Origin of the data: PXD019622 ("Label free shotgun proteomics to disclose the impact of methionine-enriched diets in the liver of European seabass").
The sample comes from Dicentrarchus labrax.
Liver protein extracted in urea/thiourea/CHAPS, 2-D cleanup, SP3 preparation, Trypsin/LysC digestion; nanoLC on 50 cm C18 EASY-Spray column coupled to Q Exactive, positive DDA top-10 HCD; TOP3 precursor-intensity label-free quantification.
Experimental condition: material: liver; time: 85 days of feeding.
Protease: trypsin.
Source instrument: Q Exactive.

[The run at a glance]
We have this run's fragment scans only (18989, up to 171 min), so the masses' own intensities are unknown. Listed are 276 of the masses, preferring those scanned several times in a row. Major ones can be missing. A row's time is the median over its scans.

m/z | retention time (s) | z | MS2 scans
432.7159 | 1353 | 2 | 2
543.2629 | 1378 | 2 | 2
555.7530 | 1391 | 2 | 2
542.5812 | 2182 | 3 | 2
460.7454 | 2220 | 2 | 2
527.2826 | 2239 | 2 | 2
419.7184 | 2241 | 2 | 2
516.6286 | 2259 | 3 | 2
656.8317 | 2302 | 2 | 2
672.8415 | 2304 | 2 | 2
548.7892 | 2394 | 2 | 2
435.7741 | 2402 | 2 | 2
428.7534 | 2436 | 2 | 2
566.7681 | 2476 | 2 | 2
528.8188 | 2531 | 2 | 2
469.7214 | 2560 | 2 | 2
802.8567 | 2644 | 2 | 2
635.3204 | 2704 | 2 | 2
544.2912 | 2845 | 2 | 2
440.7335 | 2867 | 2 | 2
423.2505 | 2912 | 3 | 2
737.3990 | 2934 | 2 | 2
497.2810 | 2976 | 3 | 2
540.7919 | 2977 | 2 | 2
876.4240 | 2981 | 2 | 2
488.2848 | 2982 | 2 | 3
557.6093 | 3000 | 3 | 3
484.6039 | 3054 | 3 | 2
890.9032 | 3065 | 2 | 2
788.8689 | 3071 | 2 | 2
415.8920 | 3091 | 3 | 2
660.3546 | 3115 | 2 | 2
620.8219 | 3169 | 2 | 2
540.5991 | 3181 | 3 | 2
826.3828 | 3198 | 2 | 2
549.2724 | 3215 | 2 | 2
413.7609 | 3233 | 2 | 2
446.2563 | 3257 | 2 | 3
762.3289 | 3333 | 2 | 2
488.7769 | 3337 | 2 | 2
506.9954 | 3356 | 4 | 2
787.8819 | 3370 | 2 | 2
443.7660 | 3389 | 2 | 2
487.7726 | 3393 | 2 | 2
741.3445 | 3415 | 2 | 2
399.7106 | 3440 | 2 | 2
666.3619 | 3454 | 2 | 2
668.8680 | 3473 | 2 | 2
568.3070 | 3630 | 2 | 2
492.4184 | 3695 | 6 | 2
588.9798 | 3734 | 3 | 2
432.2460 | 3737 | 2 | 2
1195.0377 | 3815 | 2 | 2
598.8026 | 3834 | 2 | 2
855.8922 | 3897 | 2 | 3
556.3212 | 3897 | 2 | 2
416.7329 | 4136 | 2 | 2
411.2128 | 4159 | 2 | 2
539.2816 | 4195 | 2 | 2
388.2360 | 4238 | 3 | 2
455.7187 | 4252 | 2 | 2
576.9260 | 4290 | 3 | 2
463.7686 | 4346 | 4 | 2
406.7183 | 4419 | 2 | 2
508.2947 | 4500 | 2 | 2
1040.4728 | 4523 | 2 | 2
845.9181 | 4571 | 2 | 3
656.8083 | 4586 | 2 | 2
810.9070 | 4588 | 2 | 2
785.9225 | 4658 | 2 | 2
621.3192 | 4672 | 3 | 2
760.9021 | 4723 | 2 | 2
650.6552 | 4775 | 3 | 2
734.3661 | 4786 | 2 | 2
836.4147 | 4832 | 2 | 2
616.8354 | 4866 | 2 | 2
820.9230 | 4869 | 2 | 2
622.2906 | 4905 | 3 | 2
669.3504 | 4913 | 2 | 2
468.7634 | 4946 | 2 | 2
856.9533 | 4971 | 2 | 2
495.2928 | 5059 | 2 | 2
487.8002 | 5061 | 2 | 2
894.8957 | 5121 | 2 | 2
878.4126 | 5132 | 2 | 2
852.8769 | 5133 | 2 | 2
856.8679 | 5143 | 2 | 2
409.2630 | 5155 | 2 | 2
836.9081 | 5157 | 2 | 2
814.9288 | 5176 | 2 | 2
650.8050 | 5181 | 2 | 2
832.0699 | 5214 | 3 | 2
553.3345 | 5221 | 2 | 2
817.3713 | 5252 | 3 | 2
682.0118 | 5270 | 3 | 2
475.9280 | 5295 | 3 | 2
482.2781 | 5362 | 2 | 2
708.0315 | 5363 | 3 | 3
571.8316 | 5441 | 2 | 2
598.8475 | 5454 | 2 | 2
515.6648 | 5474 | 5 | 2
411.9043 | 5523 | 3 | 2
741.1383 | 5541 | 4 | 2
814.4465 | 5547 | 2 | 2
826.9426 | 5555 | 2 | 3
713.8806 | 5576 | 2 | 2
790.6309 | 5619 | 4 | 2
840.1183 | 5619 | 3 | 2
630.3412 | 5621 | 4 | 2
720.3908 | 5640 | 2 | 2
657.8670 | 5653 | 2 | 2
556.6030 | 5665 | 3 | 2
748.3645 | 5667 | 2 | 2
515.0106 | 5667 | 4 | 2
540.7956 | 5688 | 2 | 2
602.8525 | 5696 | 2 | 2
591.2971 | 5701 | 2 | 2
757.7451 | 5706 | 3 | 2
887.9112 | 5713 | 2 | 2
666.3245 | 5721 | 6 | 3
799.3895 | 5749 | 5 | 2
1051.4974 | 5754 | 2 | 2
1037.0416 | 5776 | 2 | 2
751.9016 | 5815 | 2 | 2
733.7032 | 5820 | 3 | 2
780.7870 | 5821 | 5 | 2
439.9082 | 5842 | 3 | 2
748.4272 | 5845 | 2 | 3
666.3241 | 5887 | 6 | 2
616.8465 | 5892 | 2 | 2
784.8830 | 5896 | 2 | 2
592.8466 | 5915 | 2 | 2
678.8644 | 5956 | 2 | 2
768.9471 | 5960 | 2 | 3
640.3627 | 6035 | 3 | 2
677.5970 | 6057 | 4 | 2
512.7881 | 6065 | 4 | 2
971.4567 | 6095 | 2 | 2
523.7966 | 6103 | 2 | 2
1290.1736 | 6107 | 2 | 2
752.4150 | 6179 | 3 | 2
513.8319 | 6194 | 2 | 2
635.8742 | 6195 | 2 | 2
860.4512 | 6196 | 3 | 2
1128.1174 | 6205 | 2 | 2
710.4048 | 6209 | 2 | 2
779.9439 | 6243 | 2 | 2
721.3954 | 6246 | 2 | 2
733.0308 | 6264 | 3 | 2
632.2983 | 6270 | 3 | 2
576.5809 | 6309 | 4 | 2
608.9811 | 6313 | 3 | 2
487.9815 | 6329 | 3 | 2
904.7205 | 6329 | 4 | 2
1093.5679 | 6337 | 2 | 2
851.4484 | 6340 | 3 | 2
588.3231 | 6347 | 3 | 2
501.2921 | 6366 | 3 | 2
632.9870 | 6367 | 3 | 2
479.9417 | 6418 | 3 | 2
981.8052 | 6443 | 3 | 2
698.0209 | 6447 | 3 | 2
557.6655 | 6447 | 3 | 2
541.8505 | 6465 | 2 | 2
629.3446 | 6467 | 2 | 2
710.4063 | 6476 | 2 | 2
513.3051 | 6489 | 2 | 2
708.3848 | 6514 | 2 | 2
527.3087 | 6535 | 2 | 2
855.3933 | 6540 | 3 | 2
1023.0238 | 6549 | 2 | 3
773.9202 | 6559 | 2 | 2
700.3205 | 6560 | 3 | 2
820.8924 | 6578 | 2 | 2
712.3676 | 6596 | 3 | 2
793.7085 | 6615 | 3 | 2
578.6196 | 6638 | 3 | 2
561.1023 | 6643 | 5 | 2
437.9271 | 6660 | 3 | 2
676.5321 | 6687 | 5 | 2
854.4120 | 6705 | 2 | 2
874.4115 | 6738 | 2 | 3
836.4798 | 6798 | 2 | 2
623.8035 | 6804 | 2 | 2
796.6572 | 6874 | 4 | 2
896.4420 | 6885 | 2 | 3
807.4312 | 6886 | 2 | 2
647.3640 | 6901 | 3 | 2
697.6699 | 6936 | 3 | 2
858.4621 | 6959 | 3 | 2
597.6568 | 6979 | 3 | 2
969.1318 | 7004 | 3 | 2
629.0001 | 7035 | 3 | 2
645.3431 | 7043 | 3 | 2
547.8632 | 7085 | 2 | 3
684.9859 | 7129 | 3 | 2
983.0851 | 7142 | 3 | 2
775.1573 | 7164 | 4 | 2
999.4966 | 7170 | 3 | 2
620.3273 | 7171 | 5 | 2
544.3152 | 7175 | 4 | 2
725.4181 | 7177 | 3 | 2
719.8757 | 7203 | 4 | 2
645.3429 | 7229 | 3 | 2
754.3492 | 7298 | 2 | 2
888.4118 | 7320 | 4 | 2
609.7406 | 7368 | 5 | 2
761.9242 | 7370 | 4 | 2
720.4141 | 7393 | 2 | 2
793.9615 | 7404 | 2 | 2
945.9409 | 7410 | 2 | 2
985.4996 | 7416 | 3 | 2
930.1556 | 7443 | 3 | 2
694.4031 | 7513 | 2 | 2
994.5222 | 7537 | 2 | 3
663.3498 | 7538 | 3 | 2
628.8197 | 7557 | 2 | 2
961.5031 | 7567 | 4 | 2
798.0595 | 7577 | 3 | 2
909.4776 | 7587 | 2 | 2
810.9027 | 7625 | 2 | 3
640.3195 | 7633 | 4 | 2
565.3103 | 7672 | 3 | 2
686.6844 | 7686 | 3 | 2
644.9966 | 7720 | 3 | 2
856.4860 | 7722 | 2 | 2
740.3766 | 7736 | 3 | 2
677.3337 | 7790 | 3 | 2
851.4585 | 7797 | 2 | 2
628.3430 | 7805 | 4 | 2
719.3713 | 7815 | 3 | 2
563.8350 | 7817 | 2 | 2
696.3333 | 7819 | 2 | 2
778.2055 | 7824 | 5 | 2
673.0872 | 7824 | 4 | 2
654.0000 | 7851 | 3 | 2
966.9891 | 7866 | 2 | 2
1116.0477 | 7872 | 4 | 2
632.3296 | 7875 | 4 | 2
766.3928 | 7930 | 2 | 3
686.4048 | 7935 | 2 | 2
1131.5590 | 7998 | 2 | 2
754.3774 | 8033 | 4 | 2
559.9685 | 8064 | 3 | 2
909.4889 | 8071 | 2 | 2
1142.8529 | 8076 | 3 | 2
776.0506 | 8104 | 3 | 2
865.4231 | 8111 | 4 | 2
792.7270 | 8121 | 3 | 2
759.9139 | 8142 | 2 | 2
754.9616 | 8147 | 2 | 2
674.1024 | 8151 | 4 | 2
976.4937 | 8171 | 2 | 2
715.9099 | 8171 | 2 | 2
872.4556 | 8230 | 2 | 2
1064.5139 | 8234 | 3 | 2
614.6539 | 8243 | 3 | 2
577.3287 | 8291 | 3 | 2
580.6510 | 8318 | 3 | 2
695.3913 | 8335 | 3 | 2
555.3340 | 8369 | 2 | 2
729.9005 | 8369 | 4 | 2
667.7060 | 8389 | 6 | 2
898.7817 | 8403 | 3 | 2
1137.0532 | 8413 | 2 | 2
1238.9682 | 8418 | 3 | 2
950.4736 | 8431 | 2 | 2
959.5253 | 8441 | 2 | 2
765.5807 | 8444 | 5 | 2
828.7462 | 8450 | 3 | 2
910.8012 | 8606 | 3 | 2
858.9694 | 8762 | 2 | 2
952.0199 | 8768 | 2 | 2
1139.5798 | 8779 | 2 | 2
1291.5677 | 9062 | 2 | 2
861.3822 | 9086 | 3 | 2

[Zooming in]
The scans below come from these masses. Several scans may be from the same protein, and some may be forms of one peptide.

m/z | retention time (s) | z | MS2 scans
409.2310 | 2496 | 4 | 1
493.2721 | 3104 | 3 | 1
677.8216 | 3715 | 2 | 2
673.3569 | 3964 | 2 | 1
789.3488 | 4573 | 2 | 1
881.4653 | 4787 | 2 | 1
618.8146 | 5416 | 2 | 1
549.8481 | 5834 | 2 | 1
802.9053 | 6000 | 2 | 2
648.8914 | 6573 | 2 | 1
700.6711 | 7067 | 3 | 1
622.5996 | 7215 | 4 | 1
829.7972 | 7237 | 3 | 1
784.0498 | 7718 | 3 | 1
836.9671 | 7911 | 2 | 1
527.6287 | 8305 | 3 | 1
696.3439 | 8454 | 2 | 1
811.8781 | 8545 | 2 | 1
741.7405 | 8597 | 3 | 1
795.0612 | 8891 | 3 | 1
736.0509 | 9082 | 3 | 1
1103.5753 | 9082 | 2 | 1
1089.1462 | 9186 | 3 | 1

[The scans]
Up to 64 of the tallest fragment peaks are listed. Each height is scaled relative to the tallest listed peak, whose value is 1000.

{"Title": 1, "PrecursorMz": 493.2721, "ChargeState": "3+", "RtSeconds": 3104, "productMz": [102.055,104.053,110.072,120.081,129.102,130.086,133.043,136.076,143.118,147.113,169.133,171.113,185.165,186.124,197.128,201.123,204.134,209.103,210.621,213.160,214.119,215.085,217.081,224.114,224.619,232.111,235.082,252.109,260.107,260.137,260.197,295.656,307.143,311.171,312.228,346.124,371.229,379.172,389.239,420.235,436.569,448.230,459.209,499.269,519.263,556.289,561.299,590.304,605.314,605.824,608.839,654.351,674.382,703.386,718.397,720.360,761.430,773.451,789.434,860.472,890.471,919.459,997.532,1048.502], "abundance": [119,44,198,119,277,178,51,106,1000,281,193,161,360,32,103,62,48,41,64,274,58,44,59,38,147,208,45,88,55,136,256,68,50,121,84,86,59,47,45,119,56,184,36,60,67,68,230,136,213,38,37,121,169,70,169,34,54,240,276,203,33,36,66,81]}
Candidates:
1) GLPVNHAALSEELK	99%
Ion assignments: 147.11 is y1, 260.20 is y2, 389.24 is y3, 605.31 is y5, 718.40 is y6, 789.43 is y7, 860.47 is y8, 997.53 is y9, 499.27 is y9^2, 556.29 is y10^2, 605.82 is y11^2, 654.35 is y12^2, 436.57 is y12^3, 171.11 is b2, 129.10 is y1-18, 130.09 is y1-17, 371.23 is y3-18, 143.12 is a2, 169.13 is PV-28 internal, 186.12 is VN-28 internal, 197.13 is PV internal, 201.12 is LS internal, 209.10 is HA internal, 214.12 is VN internal, 217.08 is SE internal, 224.11 is NH-28 internal, 252.11 is NH internal, 311.17 is PVN internal, 346.12 is SEE internal, 448.23 is PVNH internal, 459.21 is LSEE internal, 519.26 is PVNHA internal, 590.30 is PVNHAA internal, 102.06 is imm. E, 110.07 is imm. H
Probably mixed in: LVVLGSGGVGK, 2+, precursor 493.31. Ions: 204.13 is y2, 213.16 is b2, 312.23 is b3, 561.30 is y7, 674.38 is y8, 773.45 is y9

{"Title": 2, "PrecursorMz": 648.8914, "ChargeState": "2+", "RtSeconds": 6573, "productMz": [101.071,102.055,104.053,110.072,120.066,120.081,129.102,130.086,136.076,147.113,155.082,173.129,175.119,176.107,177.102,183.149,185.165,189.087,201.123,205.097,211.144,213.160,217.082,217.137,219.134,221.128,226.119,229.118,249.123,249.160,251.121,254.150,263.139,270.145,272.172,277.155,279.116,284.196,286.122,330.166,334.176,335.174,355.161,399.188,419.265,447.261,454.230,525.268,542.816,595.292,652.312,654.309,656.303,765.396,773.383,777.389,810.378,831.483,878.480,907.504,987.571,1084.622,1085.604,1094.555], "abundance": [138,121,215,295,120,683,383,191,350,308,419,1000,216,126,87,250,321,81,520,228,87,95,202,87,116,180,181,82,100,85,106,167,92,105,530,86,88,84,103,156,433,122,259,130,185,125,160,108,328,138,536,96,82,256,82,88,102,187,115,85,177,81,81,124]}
Candidates:
1) LVPGVTLDLIEK	90%
Ion assignments: 147.11 is y1, 831.48 is y7, 987.57 is y9, 1084.62 is y10, 542.82 is y10^2, 213.16 is b2, 129.10 is y1-18, 130.09 is y1-17, 185.17 is a2, 102.06 is imm. E

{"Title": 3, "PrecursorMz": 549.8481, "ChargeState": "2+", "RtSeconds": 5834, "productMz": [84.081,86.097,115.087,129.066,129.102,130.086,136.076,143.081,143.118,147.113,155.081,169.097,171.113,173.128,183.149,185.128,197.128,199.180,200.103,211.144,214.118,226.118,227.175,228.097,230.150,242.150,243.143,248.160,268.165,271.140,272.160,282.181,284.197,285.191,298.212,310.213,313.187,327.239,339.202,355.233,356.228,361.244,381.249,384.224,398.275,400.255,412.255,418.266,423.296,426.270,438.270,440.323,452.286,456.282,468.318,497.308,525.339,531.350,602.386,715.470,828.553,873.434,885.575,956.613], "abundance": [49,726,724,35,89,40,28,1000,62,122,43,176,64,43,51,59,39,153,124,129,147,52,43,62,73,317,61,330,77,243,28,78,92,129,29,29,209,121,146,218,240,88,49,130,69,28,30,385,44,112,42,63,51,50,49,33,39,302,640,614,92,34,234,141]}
Candidates:
1) AAAGLLALGLTK	99%
Ion assignments: 147.11 is y1, 248.16 is y2, 361.24 is y3, 418.27 is y4, 531.35 is y5, 602.39 is y6, 715.47 is y7, 828.55 is y8, 885.58 is y9, 956.61 is y10, 143.08 is b2, 214.12 is b3, 271.14 is b4, 384.22 is b5, 497.31 is b6, 129.10 is y1-18, 130.09 is y1-17, 230.15 is y2-18, 400.26 is y4-18, 115.09 is a2, 243.14 is a4, 356.23 is a5, 129.07 is AG internal, 143.12 is GL-28 internal, 171.11 is GL internal, 185.13 is LA internal, 199.18 is LL-28 internal, 200.10 is AAG internal, 227.18 is LL internal, 242.15 is AGL internal, 272.16 is GLT internal, 284.20 is GLL internal, 298.21 is LLA internal, 313.19 is AAGL internal, 355.23 is AGLL internal, 84.08 is imm. K-17, 86.10 is imm. L/I

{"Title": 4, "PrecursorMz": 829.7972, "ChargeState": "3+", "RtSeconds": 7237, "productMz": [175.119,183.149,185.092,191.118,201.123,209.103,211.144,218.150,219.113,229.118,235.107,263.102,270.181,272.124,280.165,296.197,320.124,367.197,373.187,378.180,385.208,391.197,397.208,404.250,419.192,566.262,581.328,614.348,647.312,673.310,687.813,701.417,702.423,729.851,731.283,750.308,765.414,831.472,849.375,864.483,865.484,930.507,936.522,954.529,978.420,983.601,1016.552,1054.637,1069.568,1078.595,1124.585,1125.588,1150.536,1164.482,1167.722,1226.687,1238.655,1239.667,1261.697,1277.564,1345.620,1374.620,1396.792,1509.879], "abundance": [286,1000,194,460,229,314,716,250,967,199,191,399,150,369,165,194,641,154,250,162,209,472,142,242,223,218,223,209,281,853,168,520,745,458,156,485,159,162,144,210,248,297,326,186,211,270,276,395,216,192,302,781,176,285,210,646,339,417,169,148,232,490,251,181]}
Candidates:
1) FALPSPEHVLGLPIGQHIYLSAK	90%
Ion assignments: 218.15 is y2, 581.33 is y5, 831.47 is y7, 1016.55 is y9, 1226.69 is y11, 1396.79 is y13, 1509.88 is y14, 1078.60 is y20^2, 219.11 is b2, 1261.70 is b12, 201.12 is y2-17, 191.12 is a2

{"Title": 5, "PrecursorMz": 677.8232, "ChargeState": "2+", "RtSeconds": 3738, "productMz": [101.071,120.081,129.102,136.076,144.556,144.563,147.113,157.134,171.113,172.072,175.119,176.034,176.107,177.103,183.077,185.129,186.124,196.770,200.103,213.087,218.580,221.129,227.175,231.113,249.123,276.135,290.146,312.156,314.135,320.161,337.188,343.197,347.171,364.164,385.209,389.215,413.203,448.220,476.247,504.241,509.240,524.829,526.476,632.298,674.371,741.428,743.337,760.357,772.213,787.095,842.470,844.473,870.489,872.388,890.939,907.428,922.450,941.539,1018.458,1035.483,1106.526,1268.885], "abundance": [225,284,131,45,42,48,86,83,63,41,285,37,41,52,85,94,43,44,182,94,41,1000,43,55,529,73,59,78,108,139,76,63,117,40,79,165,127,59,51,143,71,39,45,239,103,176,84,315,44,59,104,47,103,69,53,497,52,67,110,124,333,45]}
Candidates:
1) TFAQFQQDVDR	99%
Ion assignments: 175.12 is y1, 290.15 is y2, 389.22 is y3, 504.24 is y4, 632.30 is y5, 760.36 is y6, 907.43 is y7, 1035.48 is y8, 1106.53 is y9, 249.12 is b2, 320.16 is b3, 448.22 is b4, 743.34 is y6-17, 1018.46 is y8-17, 509.24 is y8-18^2, 231.11 is b2-18, 221.13 is a2, 200.10 is AQ internal, 276.14 is QF internal, 347.17 is FAQ internal, 101.07 is imm. Q, 120.08 is imm. F

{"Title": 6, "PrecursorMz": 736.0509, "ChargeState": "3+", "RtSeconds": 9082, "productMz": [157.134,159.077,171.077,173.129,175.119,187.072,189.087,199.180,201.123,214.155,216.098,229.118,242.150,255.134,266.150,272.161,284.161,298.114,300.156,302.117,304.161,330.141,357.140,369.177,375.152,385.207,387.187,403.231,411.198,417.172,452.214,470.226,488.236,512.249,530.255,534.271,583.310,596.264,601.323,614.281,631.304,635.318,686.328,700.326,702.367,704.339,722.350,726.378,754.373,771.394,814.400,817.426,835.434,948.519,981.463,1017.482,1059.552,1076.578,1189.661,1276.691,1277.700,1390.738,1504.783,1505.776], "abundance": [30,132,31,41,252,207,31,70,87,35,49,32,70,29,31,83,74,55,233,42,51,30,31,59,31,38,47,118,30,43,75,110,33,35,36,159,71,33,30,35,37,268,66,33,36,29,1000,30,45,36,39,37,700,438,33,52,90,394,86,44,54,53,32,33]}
Candidates:
1) DAISTLTNNSLQLISTMVER	99%
Ion assignments: 175.12 is y1, 304.16 is y2, 403.23 is y3, 534.27 is y4, 635.32 is y5, 722.35 is y6, 835.43 is y7, 948.52 is y8, 1076.58 is y9, 1189.66 is y10, 1276.69 is y11, 1390.74 is y12, 1504.78 is y13, 187.07 is b2, 300.16 is b3, 387.19 is b4, 488.24 is b5, 601.32 is b6, 702.37 is b7, 1017.48 is b10, 704.34 is y6-18, 817.43 is y7-18, 1059.55 is y9-17, 369.18 is b4-18, 470.23 is b5-18, 583.31 is b6-18, 159.08 is a2, 272.16 is a3, 171.08 is ST-18 internal, 173.13 is IS-28 internal, 189.09 is ST internal, 201.12 is IS internal, 214.16 is LQ-28 internal, 216.10 is TN internal, 229.12 is VE internal, 242.15 is LQ internal, 330.14 is TNN internal, 417.17 is TNNS internal, 1277.70 is y11 isotope, 1505.78 is y13 isotope

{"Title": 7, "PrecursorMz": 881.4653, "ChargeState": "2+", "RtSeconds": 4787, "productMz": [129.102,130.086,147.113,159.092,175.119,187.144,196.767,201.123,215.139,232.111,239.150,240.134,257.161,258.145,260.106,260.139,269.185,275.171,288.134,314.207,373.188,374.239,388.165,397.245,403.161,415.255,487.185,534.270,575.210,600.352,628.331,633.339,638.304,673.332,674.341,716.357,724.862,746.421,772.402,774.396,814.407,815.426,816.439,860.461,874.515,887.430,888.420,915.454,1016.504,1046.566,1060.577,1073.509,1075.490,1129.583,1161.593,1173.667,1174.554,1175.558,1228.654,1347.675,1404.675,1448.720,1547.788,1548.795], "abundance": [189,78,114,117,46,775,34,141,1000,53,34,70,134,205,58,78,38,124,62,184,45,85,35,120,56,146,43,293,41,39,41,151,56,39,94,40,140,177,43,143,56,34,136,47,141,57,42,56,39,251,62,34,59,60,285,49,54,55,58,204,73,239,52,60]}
Candidates: unidentified

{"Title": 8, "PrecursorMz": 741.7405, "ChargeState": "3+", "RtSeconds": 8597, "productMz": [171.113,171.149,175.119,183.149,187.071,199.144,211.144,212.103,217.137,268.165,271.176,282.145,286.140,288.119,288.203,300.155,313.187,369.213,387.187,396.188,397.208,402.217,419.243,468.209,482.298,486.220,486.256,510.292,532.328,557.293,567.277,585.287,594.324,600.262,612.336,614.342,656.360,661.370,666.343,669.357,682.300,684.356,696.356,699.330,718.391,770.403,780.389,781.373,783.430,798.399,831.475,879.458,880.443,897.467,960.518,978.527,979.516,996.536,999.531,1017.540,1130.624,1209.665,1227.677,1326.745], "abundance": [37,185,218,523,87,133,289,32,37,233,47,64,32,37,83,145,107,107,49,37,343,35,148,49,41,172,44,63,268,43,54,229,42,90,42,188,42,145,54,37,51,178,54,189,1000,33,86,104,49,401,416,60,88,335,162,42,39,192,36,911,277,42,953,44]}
Candidates:
1) VVNPTTGEVVPLGELGEIMIR	99%
Ion assignments: 175.12 is y1, 288.20 is y2, 419.24 is y3, 532.33 is y4, 661.37 is y5, 718.39 is y6, 831.48 is y7, 960.52 is y8, 1017.54 is y9, 1130.62 is y10, 1227.68 is y11, 614.34 is y11^2, 1326.75 is y12, 199.14 is b2, 313.19 is b3, 612.34 is b6, 669.36 is b7, 798.40 is b8, 897.47 is b9, 996.54 is b10, 271.18 is y2-17, 402.22 is y3-17, 999.53 is y9-18, 1209.67 is y11-18, 594.32 is b6-18, 780.39 is b8-18, 781.37 is b8-17, 879.46 is b9-18, 880.44 is b9-17, 978.53 is b10-18, 979.52 is b10-17, 171.15 is a2, 770.40 is a8, 171.11 is LG internal, 183.15 is PL-28 internal, 187.07 is GE internal, 211.14 is PL internal, 212.10 is NP internal, 268.17 is PLG internal, 282.15 is PTT-18 internal, 286.14 is GEV internal, 288.12 is TGE internal, 300.16 is PTT internal, 387.19 is TGEV internal, 397.21 is PLGE internal, 486.22 is PTTGE internal, 510.29 is PLGEL internal, 585.29 is PTTGEV internal

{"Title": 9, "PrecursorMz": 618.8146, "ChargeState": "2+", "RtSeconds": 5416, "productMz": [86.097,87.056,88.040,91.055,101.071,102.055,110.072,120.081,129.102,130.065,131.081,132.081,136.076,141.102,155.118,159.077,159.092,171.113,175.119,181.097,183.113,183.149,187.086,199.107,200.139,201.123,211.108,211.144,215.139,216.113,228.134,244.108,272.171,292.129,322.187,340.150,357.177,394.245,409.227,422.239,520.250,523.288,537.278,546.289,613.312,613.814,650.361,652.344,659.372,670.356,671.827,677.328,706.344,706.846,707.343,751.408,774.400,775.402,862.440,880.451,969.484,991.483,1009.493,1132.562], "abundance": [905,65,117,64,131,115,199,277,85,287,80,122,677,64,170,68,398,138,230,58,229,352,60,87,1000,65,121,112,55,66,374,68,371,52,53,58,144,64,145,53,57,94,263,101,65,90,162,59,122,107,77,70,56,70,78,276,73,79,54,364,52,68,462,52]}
Candidates:
1) NLEETIQSFR	99%
Ion assignments: 175.12 is y1, 322.19 is y2, 537.28 is y4, 650.36 is y5, 751.41 is y6, 880.45 is y7, 1009.49 is y8, 228.13 is b2, 357.18 is b3, 520.25 is y4-17, 862.44 is y7-18, 991.48 is y8-18, 211.11 is b2-17, 340.15 is b3-17, 87.06 is a1, 200.14 is a2, 215.14 is TI internal, 86.10 is imm. L/I, 101.07 is imm. Q, 102.06 is imm. E, 120.08 is imm. F

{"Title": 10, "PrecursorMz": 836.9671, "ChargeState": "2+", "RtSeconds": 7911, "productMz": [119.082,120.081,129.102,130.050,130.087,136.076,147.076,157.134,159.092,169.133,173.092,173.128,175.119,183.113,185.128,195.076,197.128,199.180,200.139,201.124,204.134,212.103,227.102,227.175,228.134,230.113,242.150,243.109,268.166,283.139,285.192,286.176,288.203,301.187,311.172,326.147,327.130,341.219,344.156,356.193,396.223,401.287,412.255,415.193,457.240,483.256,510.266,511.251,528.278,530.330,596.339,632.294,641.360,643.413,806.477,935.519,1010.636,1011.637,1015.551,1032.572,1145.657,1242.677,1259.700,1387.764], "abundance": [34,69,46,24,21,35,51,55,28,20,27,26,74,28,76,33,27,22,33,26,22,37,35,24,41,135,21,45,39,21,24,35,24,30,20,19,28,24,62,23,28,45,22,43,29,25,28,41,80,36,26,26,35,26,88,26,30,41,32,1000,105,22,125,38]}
Candidates:
1) IATQNLPEYLELLR	99%
Ion assignments: 175.12 is y1, 288.20 is y2, 401.29 is y3, 530.33 is y4, 643.41 is y5, 806.48 is y6, 935.52 is y7, 1032.57 is y8, 1145.66 is y9, 1259.70 is y10, 1387.76 is y11, 185.13 is b2, 286.18 is b3, 528.28 is b5, 641.36 is b6, 1015.55 is y8-17, 1242.68 is y10-17, 268.17 is b3-18, 396.22 is b4-18, 510.27 is b5-18, 511.25 is b5-17, 157.13 is a2, 173.09 is AT internal, 199.18 is LL-28 internal, 200.14 is NL-28 internal, 212.10 is TQ-18 internal, 227.10 is PE internal, 227.18 is LL internal, 228.13 is NL internal, 230.11 is TQ internal, 243.11 is QN internal, 326.15 is TQN-18 internal, 344.16 is TQN internal, 356.19 is QNL internal, 415.19 is ATQN internal, 457.24 is TQNL internal, 632.29 is PEYLE internal, 136.08 is imm. Y

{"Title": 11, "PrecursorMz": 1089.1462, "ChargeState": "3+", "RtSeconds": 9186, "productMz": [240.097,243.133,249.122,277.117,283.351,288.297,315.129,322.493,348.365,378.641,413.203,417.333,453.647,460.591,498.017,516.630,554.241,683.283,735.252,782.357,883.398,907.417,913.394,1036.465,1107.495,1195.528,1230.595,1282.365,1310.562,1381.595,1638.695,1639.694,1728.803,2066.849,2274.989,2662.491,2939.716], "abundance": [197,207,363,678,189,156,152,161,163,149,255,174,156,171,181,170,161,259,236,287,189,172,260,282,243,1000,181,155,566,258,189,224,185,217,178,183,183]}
Candidates:
1) EFMPSLDEFFAEAIEQADPANMVEDEYK	90%
Ion assignments: 554.24 is y4, 683.28 is y5, 782.36 is y6, 913.39 is y7, 1195.53 is y10, 1310.56 is y11, 1381.60 is y12, 1638.70 is y14, 277.12 is b2, 249.12 is a2, 243.13 is IE internal, 315.13 is QAD internal, 413.20 is PSLD internal, 1639.69 is y14 isotope

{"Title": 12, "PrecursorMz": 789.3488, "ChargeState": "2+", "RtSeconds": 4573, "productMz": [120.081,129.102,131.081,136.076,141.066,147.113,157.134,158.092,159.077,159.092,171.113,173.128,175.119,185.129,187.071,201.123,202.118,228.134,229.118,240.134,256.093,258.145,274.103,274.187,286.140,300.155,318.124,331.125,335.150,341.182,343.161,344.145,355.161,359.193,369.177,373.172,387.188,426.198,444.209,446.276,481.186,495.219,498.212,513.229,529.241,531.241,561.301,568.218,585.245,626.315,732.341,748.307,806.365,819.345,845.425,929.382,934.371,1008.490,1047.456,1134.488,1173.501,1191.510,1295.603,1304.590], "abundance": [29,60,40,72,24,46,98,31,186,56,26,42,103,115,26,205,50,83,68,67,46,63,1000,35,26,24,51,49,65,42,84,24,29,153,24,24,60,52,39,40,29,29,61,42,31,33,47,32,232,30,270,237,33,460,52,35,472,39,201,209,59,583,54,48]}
Candidates:
1) TGDIGSLDAYSYC(+57.02)R	99%
Ion assignments: 175.12 is y1, 335.15 is y2, 498.21 is y3, 585.25 is y4, 748.31 is y5, 819.35 is y6, 934.37 is y7, 1047.46 is y8, 1134.49 is y9, 1191.51 is y10, 1304.59 is y11, 159.08 is b2, 274.10 is b3, 387.19 is b4, 444.21 is b5, 531.24 is b6, 158.09 is y1-17, 318.12 is y2-17, 481.19 is y3-17, 568.22 is y4-17, 1173.50 is y10-18, 141.07 is b2-18, 256.09 is b3-18, 369.18 is b4-18, 426.20 is b5-18, 513.23 is b6-18, 626.32 is b7-18, 131.08 is a2, 359.19 is a4, 171.11 is IG internal, 173.13 is SL-28 internal, 187.07 is DA internal, 201.12 is SL internal, 229.12 is DI internal, 240.13 is IGS-18 internal, 258.15 is IGS internal, 286.14 is GDI internal, 300.16 is LDA internal, 343.16 is GDIG internal, 373.17 is DIGS internal, 136.08 is imm. Y
Probably mixed in: ALVGTEYIPTEEEK, 2+, precursor 789.90. Ions: 147.11 is y1, 185.13 is b2, 732.34 is y6, 845.43 is y7, 1008.49 is y8, 1295.60 is y11

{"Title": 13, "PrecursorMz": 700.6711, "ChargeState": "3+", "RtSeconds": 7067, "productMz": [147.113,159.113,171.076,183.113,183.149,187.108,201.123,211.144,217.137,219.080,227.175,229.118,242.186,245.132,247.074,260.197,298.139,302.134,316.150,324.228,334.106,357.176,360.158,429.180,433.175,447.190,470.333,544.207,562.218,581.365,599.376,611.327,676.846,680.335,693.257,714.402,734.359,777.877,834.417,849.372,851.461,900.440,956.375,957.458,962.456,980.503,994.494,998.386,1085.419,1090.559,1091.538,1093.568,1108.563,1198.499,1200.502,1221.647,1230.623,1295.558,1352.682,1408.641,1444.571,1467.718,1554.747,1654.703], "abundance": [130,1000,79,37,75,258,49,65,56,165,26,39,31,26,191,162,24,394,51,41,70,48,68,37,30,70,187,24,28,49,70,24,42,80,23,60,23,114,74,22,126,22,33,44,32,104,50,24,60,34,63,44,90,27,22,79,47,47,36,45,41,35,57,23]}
Candidates:
1) SVDMLSDMLQEHDEPILK	99%
Ion assignments: 147.11 is y1, 260.20 is y2, 470.33 is y4, 599.38 is y5, 714.40 is y6, 851.46 is y7, 980.50 is y8, 1108.56 is y9, 1221.65 is y10, 611.33 is y10^2, 1352.68 is y11, 676.85 is y11^2, 1467.72 is y12, 734.36 is y12^2, 1554.75 is y13, 777.88 is y13^2, 834.42 is y14^2, 957.46 is y16^2, 187.11 is b2, 302.13 is b3, 433.18 is b4, 242.19 is y2-18, 581.37 is y5-18, 1090.56 is y9-18, 1091.54 is y9-17, 159.11 is a2, 183.11 is LS-18 internal, 183.15 is PI-28 internal, 201.12 is LS internal, 211.14 is PI internal, 217.14 is ML-28 internal, 219.08 is DM-28 internal, 227.18 is IL internal, 245.13 is ML internal, 247.07 is DM internal, 298.14 is LSD-18 internal, 316.15 is LSD internal, 324.23 is PIL internal, 334.11 is SDM internal, 360.16 is DML internal, 447.19 is DMLS internal

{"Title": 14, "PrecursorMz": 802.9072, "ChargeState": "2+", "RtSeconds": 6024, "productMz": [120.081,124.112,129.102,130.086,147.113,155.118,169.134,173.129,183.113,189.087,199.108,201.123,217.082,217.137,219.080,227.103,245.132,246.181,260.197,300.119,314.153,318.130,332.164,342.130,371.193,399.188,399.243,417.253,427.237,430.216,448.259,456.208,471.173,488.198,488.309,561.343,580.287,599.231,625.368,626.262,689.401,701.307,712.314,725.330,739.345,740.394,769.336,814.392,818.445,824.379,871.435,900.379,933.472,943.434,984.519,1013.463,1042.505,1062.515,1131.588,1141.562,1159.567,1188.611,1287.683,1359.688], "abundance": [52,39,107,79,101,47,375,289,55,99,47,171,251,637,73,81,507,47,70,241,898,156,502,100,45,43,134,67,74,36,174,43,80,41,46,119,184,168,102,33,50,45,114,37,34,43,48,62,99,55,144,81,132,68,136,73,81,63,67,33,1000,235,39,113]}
Candidates:
1) SETVGFIMDHLEVK	99%
Ion assignments: 147.11 is y1, 246.18 is y2, 488.31 is y4, 625.37 is y5, 740.39 is y6, 871.44 is y7, 984.52 is y8, 1131.59 is y9, 1188.61 is y10, 1287.68 is y11, 217.08 is b2, 318.13 is b3, 129.10 is y1-18, 130.09 is y1-17, 300.12 is b3-18, 399.19 is b4-18, 456.21 is b5-18, 189.09 is a2, 417.25 is VGFI internal, 120.08 is imm. F
Probably mixed in: IMSIPEDEQIGMLK, 2+, precursor 802.41. Ions: 245.13 is b2, 260.20 is y2, 332.16 is b3, 448.26 is y4, 561.34 is y5, 689.40 is y6, 818.45 is y7, 933.47 is y8, 1062.52 is y9, 1159.57 is y10, 1359.69 is y12

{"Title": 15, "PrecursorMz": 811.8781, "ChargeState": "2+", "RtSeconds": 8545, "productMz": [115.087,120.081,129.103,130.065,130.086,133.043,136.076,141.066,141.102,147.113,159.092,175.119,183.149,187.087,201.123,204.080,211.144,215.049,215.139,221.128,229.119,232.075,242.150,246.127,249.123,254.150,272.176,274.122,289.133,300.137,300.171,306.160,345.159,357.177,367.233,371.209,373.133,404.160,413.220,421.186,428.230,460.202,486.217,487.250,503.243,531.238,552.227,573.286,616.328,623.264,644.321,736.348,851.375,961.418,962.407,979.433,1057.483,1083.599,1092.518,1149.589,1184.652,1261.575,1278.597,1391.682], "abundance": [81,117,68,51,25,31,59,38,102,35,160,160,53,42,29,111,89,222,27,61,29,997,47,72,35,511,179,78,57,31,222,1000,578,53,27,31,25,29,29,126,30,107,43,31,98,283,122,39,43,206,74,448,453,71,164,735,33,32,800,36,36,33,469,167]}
Candidates:
1) AC(+57.02)LWLQDLAMDMR	99%
Ion assignments: 175.12 is y1, 306.16 is y2, 421.19 is y3, 552.23 is y4, 623.26 is y5, 736.35 is y6, 851.38 is y7, 979.43 is y8, 1092.52 is y9, 1278.60 is y10, 1391.68 is y11, 232.08 is b2, 345.16 is b3, 531.24 is b4, 644.32 is b5, 289.13 is y2-17, 404.16 is y3-17, 961.42 is y8-18, 962.41 is y8-17, 1261.58 is y10-17, 204.08 is a2, 503.24 is a4, 616.33 is a5, 201.12 is DL-28 internal, 229.12 is DL internal, 242.15 is LQ internal, 246.13 is C(+57.02)L-28 internal, 272.18 is LW-28 internal, 274.12 is C(+57.02)L internal, 300.17 is LW internal, 357.18 is LQD internal, 428.23 is WLQ internal, 460.20 is C(+57.02)LW internal, 573.29 is C(+57.02)LWL internal, 133.04 is imm. C(cam), 159.09 is imm. W

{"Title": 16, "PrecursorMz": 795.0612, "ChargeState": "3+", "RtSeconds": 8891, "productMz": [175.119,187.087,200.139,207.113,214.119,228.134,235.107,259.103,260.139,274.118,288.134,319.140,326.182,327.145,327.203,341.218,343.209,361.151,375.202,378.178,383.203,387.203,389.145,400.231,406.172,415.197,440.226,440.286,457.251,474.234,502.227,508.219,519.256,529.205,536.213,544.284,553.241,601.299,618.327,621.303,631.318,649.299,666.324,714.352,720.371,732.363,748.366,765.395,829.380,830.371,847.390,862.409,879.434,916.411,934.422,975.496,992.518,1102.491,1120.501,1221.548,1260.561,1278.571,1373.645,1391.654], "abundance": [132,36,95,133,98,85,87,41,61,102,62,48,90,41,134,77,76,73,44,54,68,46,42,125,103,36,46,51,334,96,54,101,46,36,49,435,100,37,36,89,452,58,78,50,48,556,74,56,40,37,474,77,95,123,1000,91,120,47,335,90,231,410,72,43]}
Candidates:
1) FSGNFLVNLLGTWSDTSSGGPAR	99%
Ion assignments: 175.12 is y1, 343.21 is y3, 400.23 is y4, 457.25 is y5, 544.28 is y6, 631.32 is y7, 732.36 is y8, 847.39 is y9, 934.42 is y10, 1120.50 is y11, 1221.55 is y12, 1278.57 is y13, 1391.65 is y14, 235.11 is b2, 406.17 is b4, 553.24 is b5, 666.32 is b6, 765.40 is b7, 879.43 is b8, 992.52 is b9, 326.18 is y3-17, 383.20 is y4-17, 440.23 is y5-17, 714.35 is y8-18, 829.38 is y9-18, 830.37 is y9-17, 415.20 is y9-18^2, 916.41 is y10-18, 1102.49 is y11-18, 1260.56 is y13-18, 1373.65 is y14-18, 274.12 is b3-18, 389.15 is b4-17, 536.21 is b5-17, 649.30 is b6-17, 748.37 is b7-17, 862.41 is b8-17, 975.50 is b9-17, 207.11 is a2, 378.18 is a4, 200.14 is NL-28 internal, 214.12 is VN internal, 228.13 is NL internal, 259.10 is SGN internal, 260.14 is TW-28 internal, 288.13 is TW internal, 319.14 is GNF internal, 327.20 is LVN internal, 341.22 is NLL internal, 375.20 is NFL internal, 440.29 is LVNL internal

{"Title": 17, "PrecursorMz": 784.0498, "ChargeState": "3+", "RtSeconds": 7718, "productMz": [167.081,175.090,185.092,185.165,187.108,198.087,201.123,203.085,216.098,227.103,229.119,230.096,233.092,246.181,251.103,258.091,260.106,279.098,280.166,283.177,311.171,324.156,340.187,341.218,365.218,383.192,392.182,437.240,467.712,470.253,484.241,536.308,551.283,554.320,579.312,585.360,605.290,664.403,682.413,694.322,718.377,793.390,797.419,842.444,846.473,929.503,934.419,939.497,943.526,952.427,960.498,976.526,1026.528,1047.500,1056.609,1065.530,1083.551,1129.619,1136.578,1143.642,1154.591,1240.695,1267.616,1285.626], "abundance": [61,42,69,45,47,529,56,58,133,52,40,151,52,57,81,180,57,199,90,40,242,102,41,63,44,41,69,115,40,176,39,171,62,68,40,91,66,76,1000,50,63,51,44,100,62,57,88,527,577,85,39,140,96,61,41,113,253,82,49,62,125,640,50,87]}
Candidates:
1) YDLSSVETGIMAGSPC(+57.02)PPELVK	99%
Ion assignments: 246.18 is y2, 585.36 is y5, 682.41 is y6, 842.44 is y7, 939.50 is y8, 470.25 is y8^2, 1026.53 is y9, 1083.55 is y10, 1154.59 is y11, 1285.63 is y12, 279.10 is b2, 392.18 is b3, 952.43 is b9, 664.40 is y6-18, 1136.58 is y11-18, 1267.62 is y12-18, 934.42 is b9-18, 1047.50 is b10-18, 251.10 is a2, 167.08 is SP-18 internal, 175.09 is MA-28 internal, 185.09 is SP internal, 187.11 is SV internal, 198.09 is AGS-18 internal, 201.12 is LS internal, 203.09 is MA internal, 216.10 is AGS internal, 227.10 is PE internal, 229.12 is DL internal, 230.10 is PC(+57.02)-28 internal, 258.09 is PC(+57.02) internal, 260.11 is MAG internal, 324.16 is PPE internal, 340.19 is PEL internal, 437.24 is PPEL internal, 536.31 is PPELV internal, 694.32 is PC(+57.02)PPEL internal

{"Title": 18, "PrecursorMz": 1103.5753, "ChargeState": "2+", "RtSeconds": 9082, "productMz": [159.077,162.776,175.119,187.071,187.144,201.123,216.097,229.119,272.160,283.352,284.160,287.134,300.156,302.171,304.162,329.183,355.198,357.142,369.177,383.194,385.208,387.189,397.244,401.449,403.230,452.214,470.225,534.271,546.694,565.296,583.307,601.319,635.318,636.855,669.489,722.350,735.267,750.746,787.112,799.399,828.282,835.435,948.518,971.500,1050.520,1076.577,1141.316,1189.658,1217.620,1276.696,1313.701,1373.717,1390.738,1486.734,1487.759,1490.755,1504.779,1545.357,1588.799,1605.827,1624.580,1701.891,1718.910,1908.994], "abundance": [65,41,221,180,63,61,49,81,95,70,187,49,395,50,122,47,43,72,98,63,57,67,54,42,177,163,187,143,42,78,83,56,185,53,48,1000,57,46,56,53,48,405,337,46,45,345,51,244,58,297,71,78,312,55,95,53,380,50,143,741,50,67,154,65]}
The same neutral mass as scan 6, in a different charge state and at about the same time. Shared peaks include scan 6's y6, y7, y8, y9, y10, y11, y12 and y13.
Candidates:
1) DAISTLTNNSLQLISTMVER	99%
Ion assignments: 175.12 is y1, 304.16 is y2, 403.23 is y3, 534.27 is y4, 635.32 is y5, 722.35 is y6, 835.44 is y7, 948.52 is y8, 1076.58 is y9, 1189.66 is y10, 1276.70 is y11, 1390.74 is y12, 1504.78 is y13, 1605.83 is y14, 1718.91 is y15, 187.07 is b2, 300.16 is b3, 387.19 is b4, 601.32 is b6, 287.13 is y2-17, 1373.72 is y12-17, 1487.76 is y13-17, 1588.80 is y14-17, 1701.89 is y15-17, 369.18 is b4-18, 470.23 is b5-18, 583.31 is b6-18, 159.08 is a2, 272.16 is a3, 201.12 is IS internal, 216.10 is TN internal, 229.12 is VE internal, 284.16 is IST-18 internal, 302.17 is IST internal, 329.18 is LTN internal

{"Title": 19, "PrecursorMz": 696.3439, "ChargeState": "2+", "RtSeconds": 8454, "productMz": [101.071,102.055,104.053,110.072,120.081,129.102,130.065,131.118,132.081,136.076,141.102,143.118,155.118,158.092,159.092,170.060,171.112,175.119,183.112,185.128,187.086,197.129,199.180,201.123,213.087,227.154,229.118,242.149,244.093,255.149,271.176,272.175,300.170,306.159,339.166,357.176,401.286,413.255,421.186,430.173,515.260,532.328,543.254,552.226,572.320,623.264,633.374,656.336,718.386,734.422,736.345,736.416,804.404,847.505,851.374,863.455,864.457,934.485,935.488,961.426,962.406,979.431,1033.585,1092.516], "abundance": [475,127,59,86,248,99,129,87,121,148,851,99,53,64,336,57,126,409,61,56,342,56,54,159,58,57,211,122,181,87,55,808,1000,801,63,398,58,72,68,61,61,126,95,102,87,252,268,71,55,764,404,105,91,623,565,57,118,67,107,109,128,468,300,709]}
Compared with scan 15, the neutral mass is about 231.07 Da lighter. Shared peaks include that scan's y2, y3, y4, y5, y6, y7, y8 and y9. Moved by the same mass: scan 15's b4 to 300.17 (b2 here), b5 to 413.26 (b3 here).
Candidates:
1) LWLQDLAMDMR	99%
Ion assignments: 175.12 is y1, 306.16 is y2, 421.19 is y3, 552.23 is y4, 623.26 is y5, 736.35 is y6, 851.37 is y7, 979.43 is y8, 1092.52 is y9, 300.17 is b2, 413.26 is b3, 656.34 is b5, 158.09 is y1-17, 961.43 is y8-18, 962.41 is y8-17, 272.18 is a2, 185.13 is LA internal, 201.12 is DL-28 internal, 229.12 is DL internal, 242.15 is LQ internal, 244.09 is QD internal, 357.18 is LQD internal, 543.25 is WLQD internal, 101.07 is imm. Q, 104.05 is imm. M, 159.09 is imm. W

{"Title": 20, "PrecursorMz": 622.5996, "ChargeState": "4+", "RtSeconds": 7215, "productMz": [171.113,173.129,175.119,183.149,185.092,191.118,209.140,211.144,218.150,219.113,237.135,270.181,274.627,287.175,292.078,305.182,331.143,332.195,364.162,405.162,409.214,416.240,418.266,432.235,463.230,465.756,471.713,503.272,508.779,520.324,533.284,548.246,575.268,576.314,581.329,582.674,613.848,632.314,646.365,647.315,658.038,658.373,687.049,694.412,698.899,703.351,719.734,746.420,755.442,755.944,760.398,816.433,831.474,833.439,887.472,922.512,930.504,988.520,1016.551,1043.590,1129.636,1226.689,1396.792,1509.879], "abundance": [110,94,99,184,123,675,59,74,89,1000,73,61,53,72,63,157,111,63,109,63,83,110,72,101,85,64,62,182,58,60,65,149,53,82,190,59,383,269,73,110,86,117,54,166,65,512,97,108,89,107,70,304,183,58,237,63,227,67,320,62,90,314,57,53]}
Same neutral mass as scan 4, at another charge and at about the same time. The peaks in common include scan 4's b2, y2, y5, y7, y9, y11, y13 and y14.
Candidates:
1) FALPSPEHVLGLPIGQHIYLSAK	99%
Ion assignments: 218.15 is y2, 305.18 is y3, 418.27 is y4, 581.33 is y5, 694.41 is y6, 831.47 is y7, 416.24 is y7^2, 1016.55 is y9, 508.78 is y9^2, 1129.64 is y10, 1226.69 is y11, 613.85 is y11^2, 1396.79 is y13, 698.90 is y13^2, 1509.88 is y14, 755.44 is y14^2, 582.67 is y16^3, 658.04 is y18^3, 687.05 is y19^3, 219.11 is b2, 332.20 is b3, 287.18 is y3-18, 191.12 is a2, 183.15 is LP-28 internal, 185.09 is PS internal, 209.14 is HV-28 internal, 211.14 is LP internal, 237.14 is HV internal, 270.18 is VLG internal, 364.16 is PEH internal, 463.23 is PEHV internal, 533.28 is PIGQH internal, 548.25 is PSPEH internal, 576.31 is PEHVL internal, 646.37 is PIGQHI internal, 647.32 is PSPEHV internal, 658.37 is y18^3 isotope, 755.94 is y14^2 isotope
Probably mixed in: AVC(+57.02)MLSNTTAIAEAWAR, 3+, precursor 622.31. Ions: 171.11 is b2, 175.12 is y1, 331.14 is b3, 432.24 is y3, 503.27 is y4, 575.27 is b5, 632.31 is y5, 703.35 is y6, 816.43 is y7, 887.47 is y8, 988.52 is y9

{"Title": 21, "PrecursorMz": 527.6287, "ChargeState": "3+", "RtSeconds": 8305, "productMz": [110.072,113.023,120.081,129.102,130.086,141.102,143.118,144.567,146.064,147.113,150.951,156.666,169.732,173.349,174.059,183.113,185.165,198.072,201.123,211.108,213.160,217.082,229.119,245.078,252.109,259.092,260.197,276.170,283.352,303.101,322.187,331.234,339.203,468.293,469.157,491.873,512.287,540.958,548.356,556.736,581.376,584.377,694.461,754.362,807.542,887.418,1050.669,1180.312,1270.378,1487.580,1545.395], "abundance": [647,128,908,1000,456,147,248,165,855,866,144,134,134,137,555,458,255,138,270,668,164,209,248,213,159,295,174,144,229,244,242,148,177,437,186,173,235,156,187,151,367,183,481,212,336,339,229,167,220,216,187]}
Candidates:
1) (+42.01)-MEEVDKILIHALK	99%
Ion assignments: 147.11 is y1, 260.20 is y2, 331.23 is y3, 468.29 is y4, 581.38 is y5, 694.46 is y6, 807.54 is y7, 1050.67 is y9, 174.06 is b1, 303.10 is b2, 887.42 is b7, 129.10 is y1-18, 130.09 is y1-17, 146.06 is a1, 322.19 is IHA internal, 110.07 is imm. H

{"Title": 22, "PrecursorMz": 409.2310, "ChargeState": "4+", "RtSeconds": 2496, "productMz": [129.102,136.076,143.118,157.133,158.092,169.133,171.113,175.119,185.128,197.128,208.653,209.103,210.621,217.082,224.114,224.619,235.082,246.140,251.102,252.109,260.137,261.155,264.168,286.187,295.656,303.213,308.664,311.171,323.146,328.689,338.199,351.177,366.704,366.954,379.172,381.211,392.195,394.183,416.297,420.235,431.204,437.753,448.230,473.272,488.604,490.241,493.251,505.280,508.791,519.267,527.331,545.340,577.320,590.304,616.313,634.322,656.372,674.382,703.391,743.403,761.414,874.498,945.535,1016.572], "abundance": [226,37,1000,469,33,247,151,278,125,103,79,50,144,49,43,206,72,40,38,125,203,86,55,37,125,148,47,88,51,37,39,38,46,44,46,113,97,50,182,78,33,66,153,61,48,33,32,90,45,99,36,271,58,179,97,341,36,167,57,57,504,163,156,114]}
Against scan 1, the neutral mass is about 156.10 Da heavier. The peaks in common include scan 1's b2. Shifted by that mass: that scan's y1 to 303.21 (y2 here), y2 to 416.30 (y3 here), y3 to 545.34 (y4 here), y5 to 761.41 (y6 here), y6 to 874.50 (y7 here).
Candidates:
1) GLPVNHAALSEELKR	99%
Ion assignments: 175.12 is y1, 303.21 is y2, 416.30 is y3, 208.65 is y3^2, 545.34 is y4, 674.38 is y5, 761.41 is y6, 381.21 is y6^2, 874.50 is y7, 437.75 is y7^2, 945.54 is y8, 473.27 is y8^2, 1016.57 is y9, 508.79 is y9^2, 577.32 is y10^2, 488.60 is y13^3, 366.70 is y13^4, 171.11 is b2, 158.09 is y1-17, 286.19 is y2-17, 527.33 is y4-18, 264.17 is y4-18^2, 656.37 is y5-18, 328.69 is y5-18^2, 743.40 is y6-18, 143.12 is a2, 157.13 is AL-28 internal, 169.13 is PV-28 internal, 185.13 is AL internal, 197.13 is PV internal, 209.10 is HA internal, 217.08 is SE internal, 224.11 is NH-28 internal, 252.11 is NH internal, 311.17 is PVN internal, 323.15 is NHA internal, 351.18 is VNH internal, 394.18 is NHAA internal, 448.23 is PVNH internal, 519.27 is PVNHA internal, 590.30 is PVNHAA internal, 366.95 is y13^4 isotope

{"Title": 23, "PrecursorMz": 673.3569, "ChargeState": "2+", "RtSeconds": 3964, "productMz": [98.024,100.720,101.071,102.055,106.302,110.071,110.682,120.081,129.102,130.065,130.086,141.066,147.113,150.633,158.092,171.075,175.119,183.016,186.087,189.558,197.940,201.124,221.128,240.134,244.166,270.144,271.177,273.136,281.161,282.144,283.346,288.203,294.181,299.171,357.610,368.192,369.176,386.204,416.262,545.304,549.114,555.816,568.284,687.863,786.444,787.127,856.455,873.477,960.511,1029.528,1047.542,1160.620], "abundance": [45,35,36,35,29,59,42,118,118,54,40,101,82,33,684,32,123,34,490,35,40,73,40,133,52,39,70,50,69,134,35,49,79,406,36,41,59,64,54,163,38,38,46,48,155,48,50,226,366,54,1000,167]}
Candidates:
1) NALSSSLQEQLR	99%
Ion assignments: 175.12 is y1, 288.20 is y2, 416.26 is y3, 545.30 is y4, 786.44 is y6, 873.48 is y7, 960.51 is y8, 1047.54 is y9, 1160.62 is y10, 186.09 is b2, 299.17 is b3, 386.20 is b4, 856.46 is y7-17, 1029.53 is y9-18, 281.16 is b3-18, 282.14 is b3-17, 368.19 is b4-18, 369.18 is b4-17, 158.09 is a2, 271.18 is a3, 201.12 is LS internal, 101.07 is imm. Q, 102.06 is imm. E

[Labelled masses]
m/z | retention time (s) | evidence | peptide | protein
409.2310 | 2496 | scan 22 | GLPVNHAALSEELKR | mvda
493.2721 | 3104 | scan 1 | GLPVNHAALSEELK | mvda
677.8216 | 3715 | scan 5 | TFAQFQQDVDR | acsf2
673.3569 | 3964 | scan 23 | NALSSSLQEQLR | tmem214
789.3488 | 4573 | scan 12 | TGDIGSLDAYSYC(+57.02)R | acsf2
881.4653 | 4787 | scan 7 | not assigned | -
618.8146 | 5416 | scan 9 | NLEETIQSFR | tmem214
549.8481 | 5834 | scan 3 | AAAGLLALGLTK | acsf2
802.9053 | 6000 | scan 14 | SETVGFIMDHLEVK | acsf2
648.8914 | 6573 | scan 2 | LVPGVTLDLIEK | rptor
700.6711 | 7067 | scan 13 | SVDMLSDMLQEHDEPILK | nap1l4a
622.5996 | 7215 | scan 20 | FALPSPEHVLGLPIGQHIYLSAK | NADH-cytochrome b5 reductase (A0A8C4I1R2)
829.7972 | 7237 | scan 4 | FALPSPEHVLGLPIGQHIYLSAK | NADH-cytochrome b5 reductase (A0A8C4I1R2)
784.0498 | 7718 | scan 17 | YDLSSVETGIMAGSPC(+57.02)PPELVK | acsf2
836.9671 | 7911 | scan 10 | IATQNLPEYLELLR | tmem214
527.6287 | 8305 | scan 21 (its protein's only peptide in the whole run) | (+42.01)-MEEVDKILIHALK | Coiled-coil domain-containing protein 22 (A0A8C4HKE9) (rests on one peptide)
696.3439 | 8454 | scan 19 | LWLQDLAMDMR | adsl
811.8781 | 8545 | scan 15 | AC(+57.02)LWLQDLAMDMR | adsl
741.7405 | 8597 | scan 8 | VVNPTTGEVVPLGELGEIMIR | acsf2
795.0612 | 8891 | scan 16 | FSGNFLVNLLGTWSDTSSGGPAR | a variant or close relative of SEC61AL1
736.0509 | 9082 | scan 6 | DAISTLTNNSLQLISTMVER | a variant or close relative of Argininosuccinate lyase (A0A8C4GDS4)
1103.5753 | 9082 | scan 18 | DAISTLTNNSLQLISTMVER | a variant or close relative of Argininosuccinate lyase (A0A8C4GDS4)
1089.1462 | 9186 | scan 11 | EFMPSLDEFFAEAIEQADPANMVEDEYK | thoc1

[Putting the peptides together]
- Scans 1 and 22: 2 peptides of Diphosphomevalonate decarboxylase (mvda, A0A8P4KAE7). These scans cover residues 348-362 of its 406 residues.
- Scans 3, 5, 8, 12, 14 and 17: 6 peptides of Medium-chain acyl-CoA ligase ACSF2, mitochondrial (acsf2, A0A8C4DFY0). These scans cover residues 69-91, 337-358, 395-429 and 456-469 of its 573 residues.
- Scans 9, 10 and 23: 3 peptides of Transmembrane protein 214 (tmem214, A0A8C4DE24). These scans cover residues 231-244, 330-341 and 433-442 of its 685 residues.
- Scans 15 and 19: 2 peptides of Adenylosuccinate lyase (adsl, A0A8P4KE20). These scans cover residues 197-209 of its 509 residues.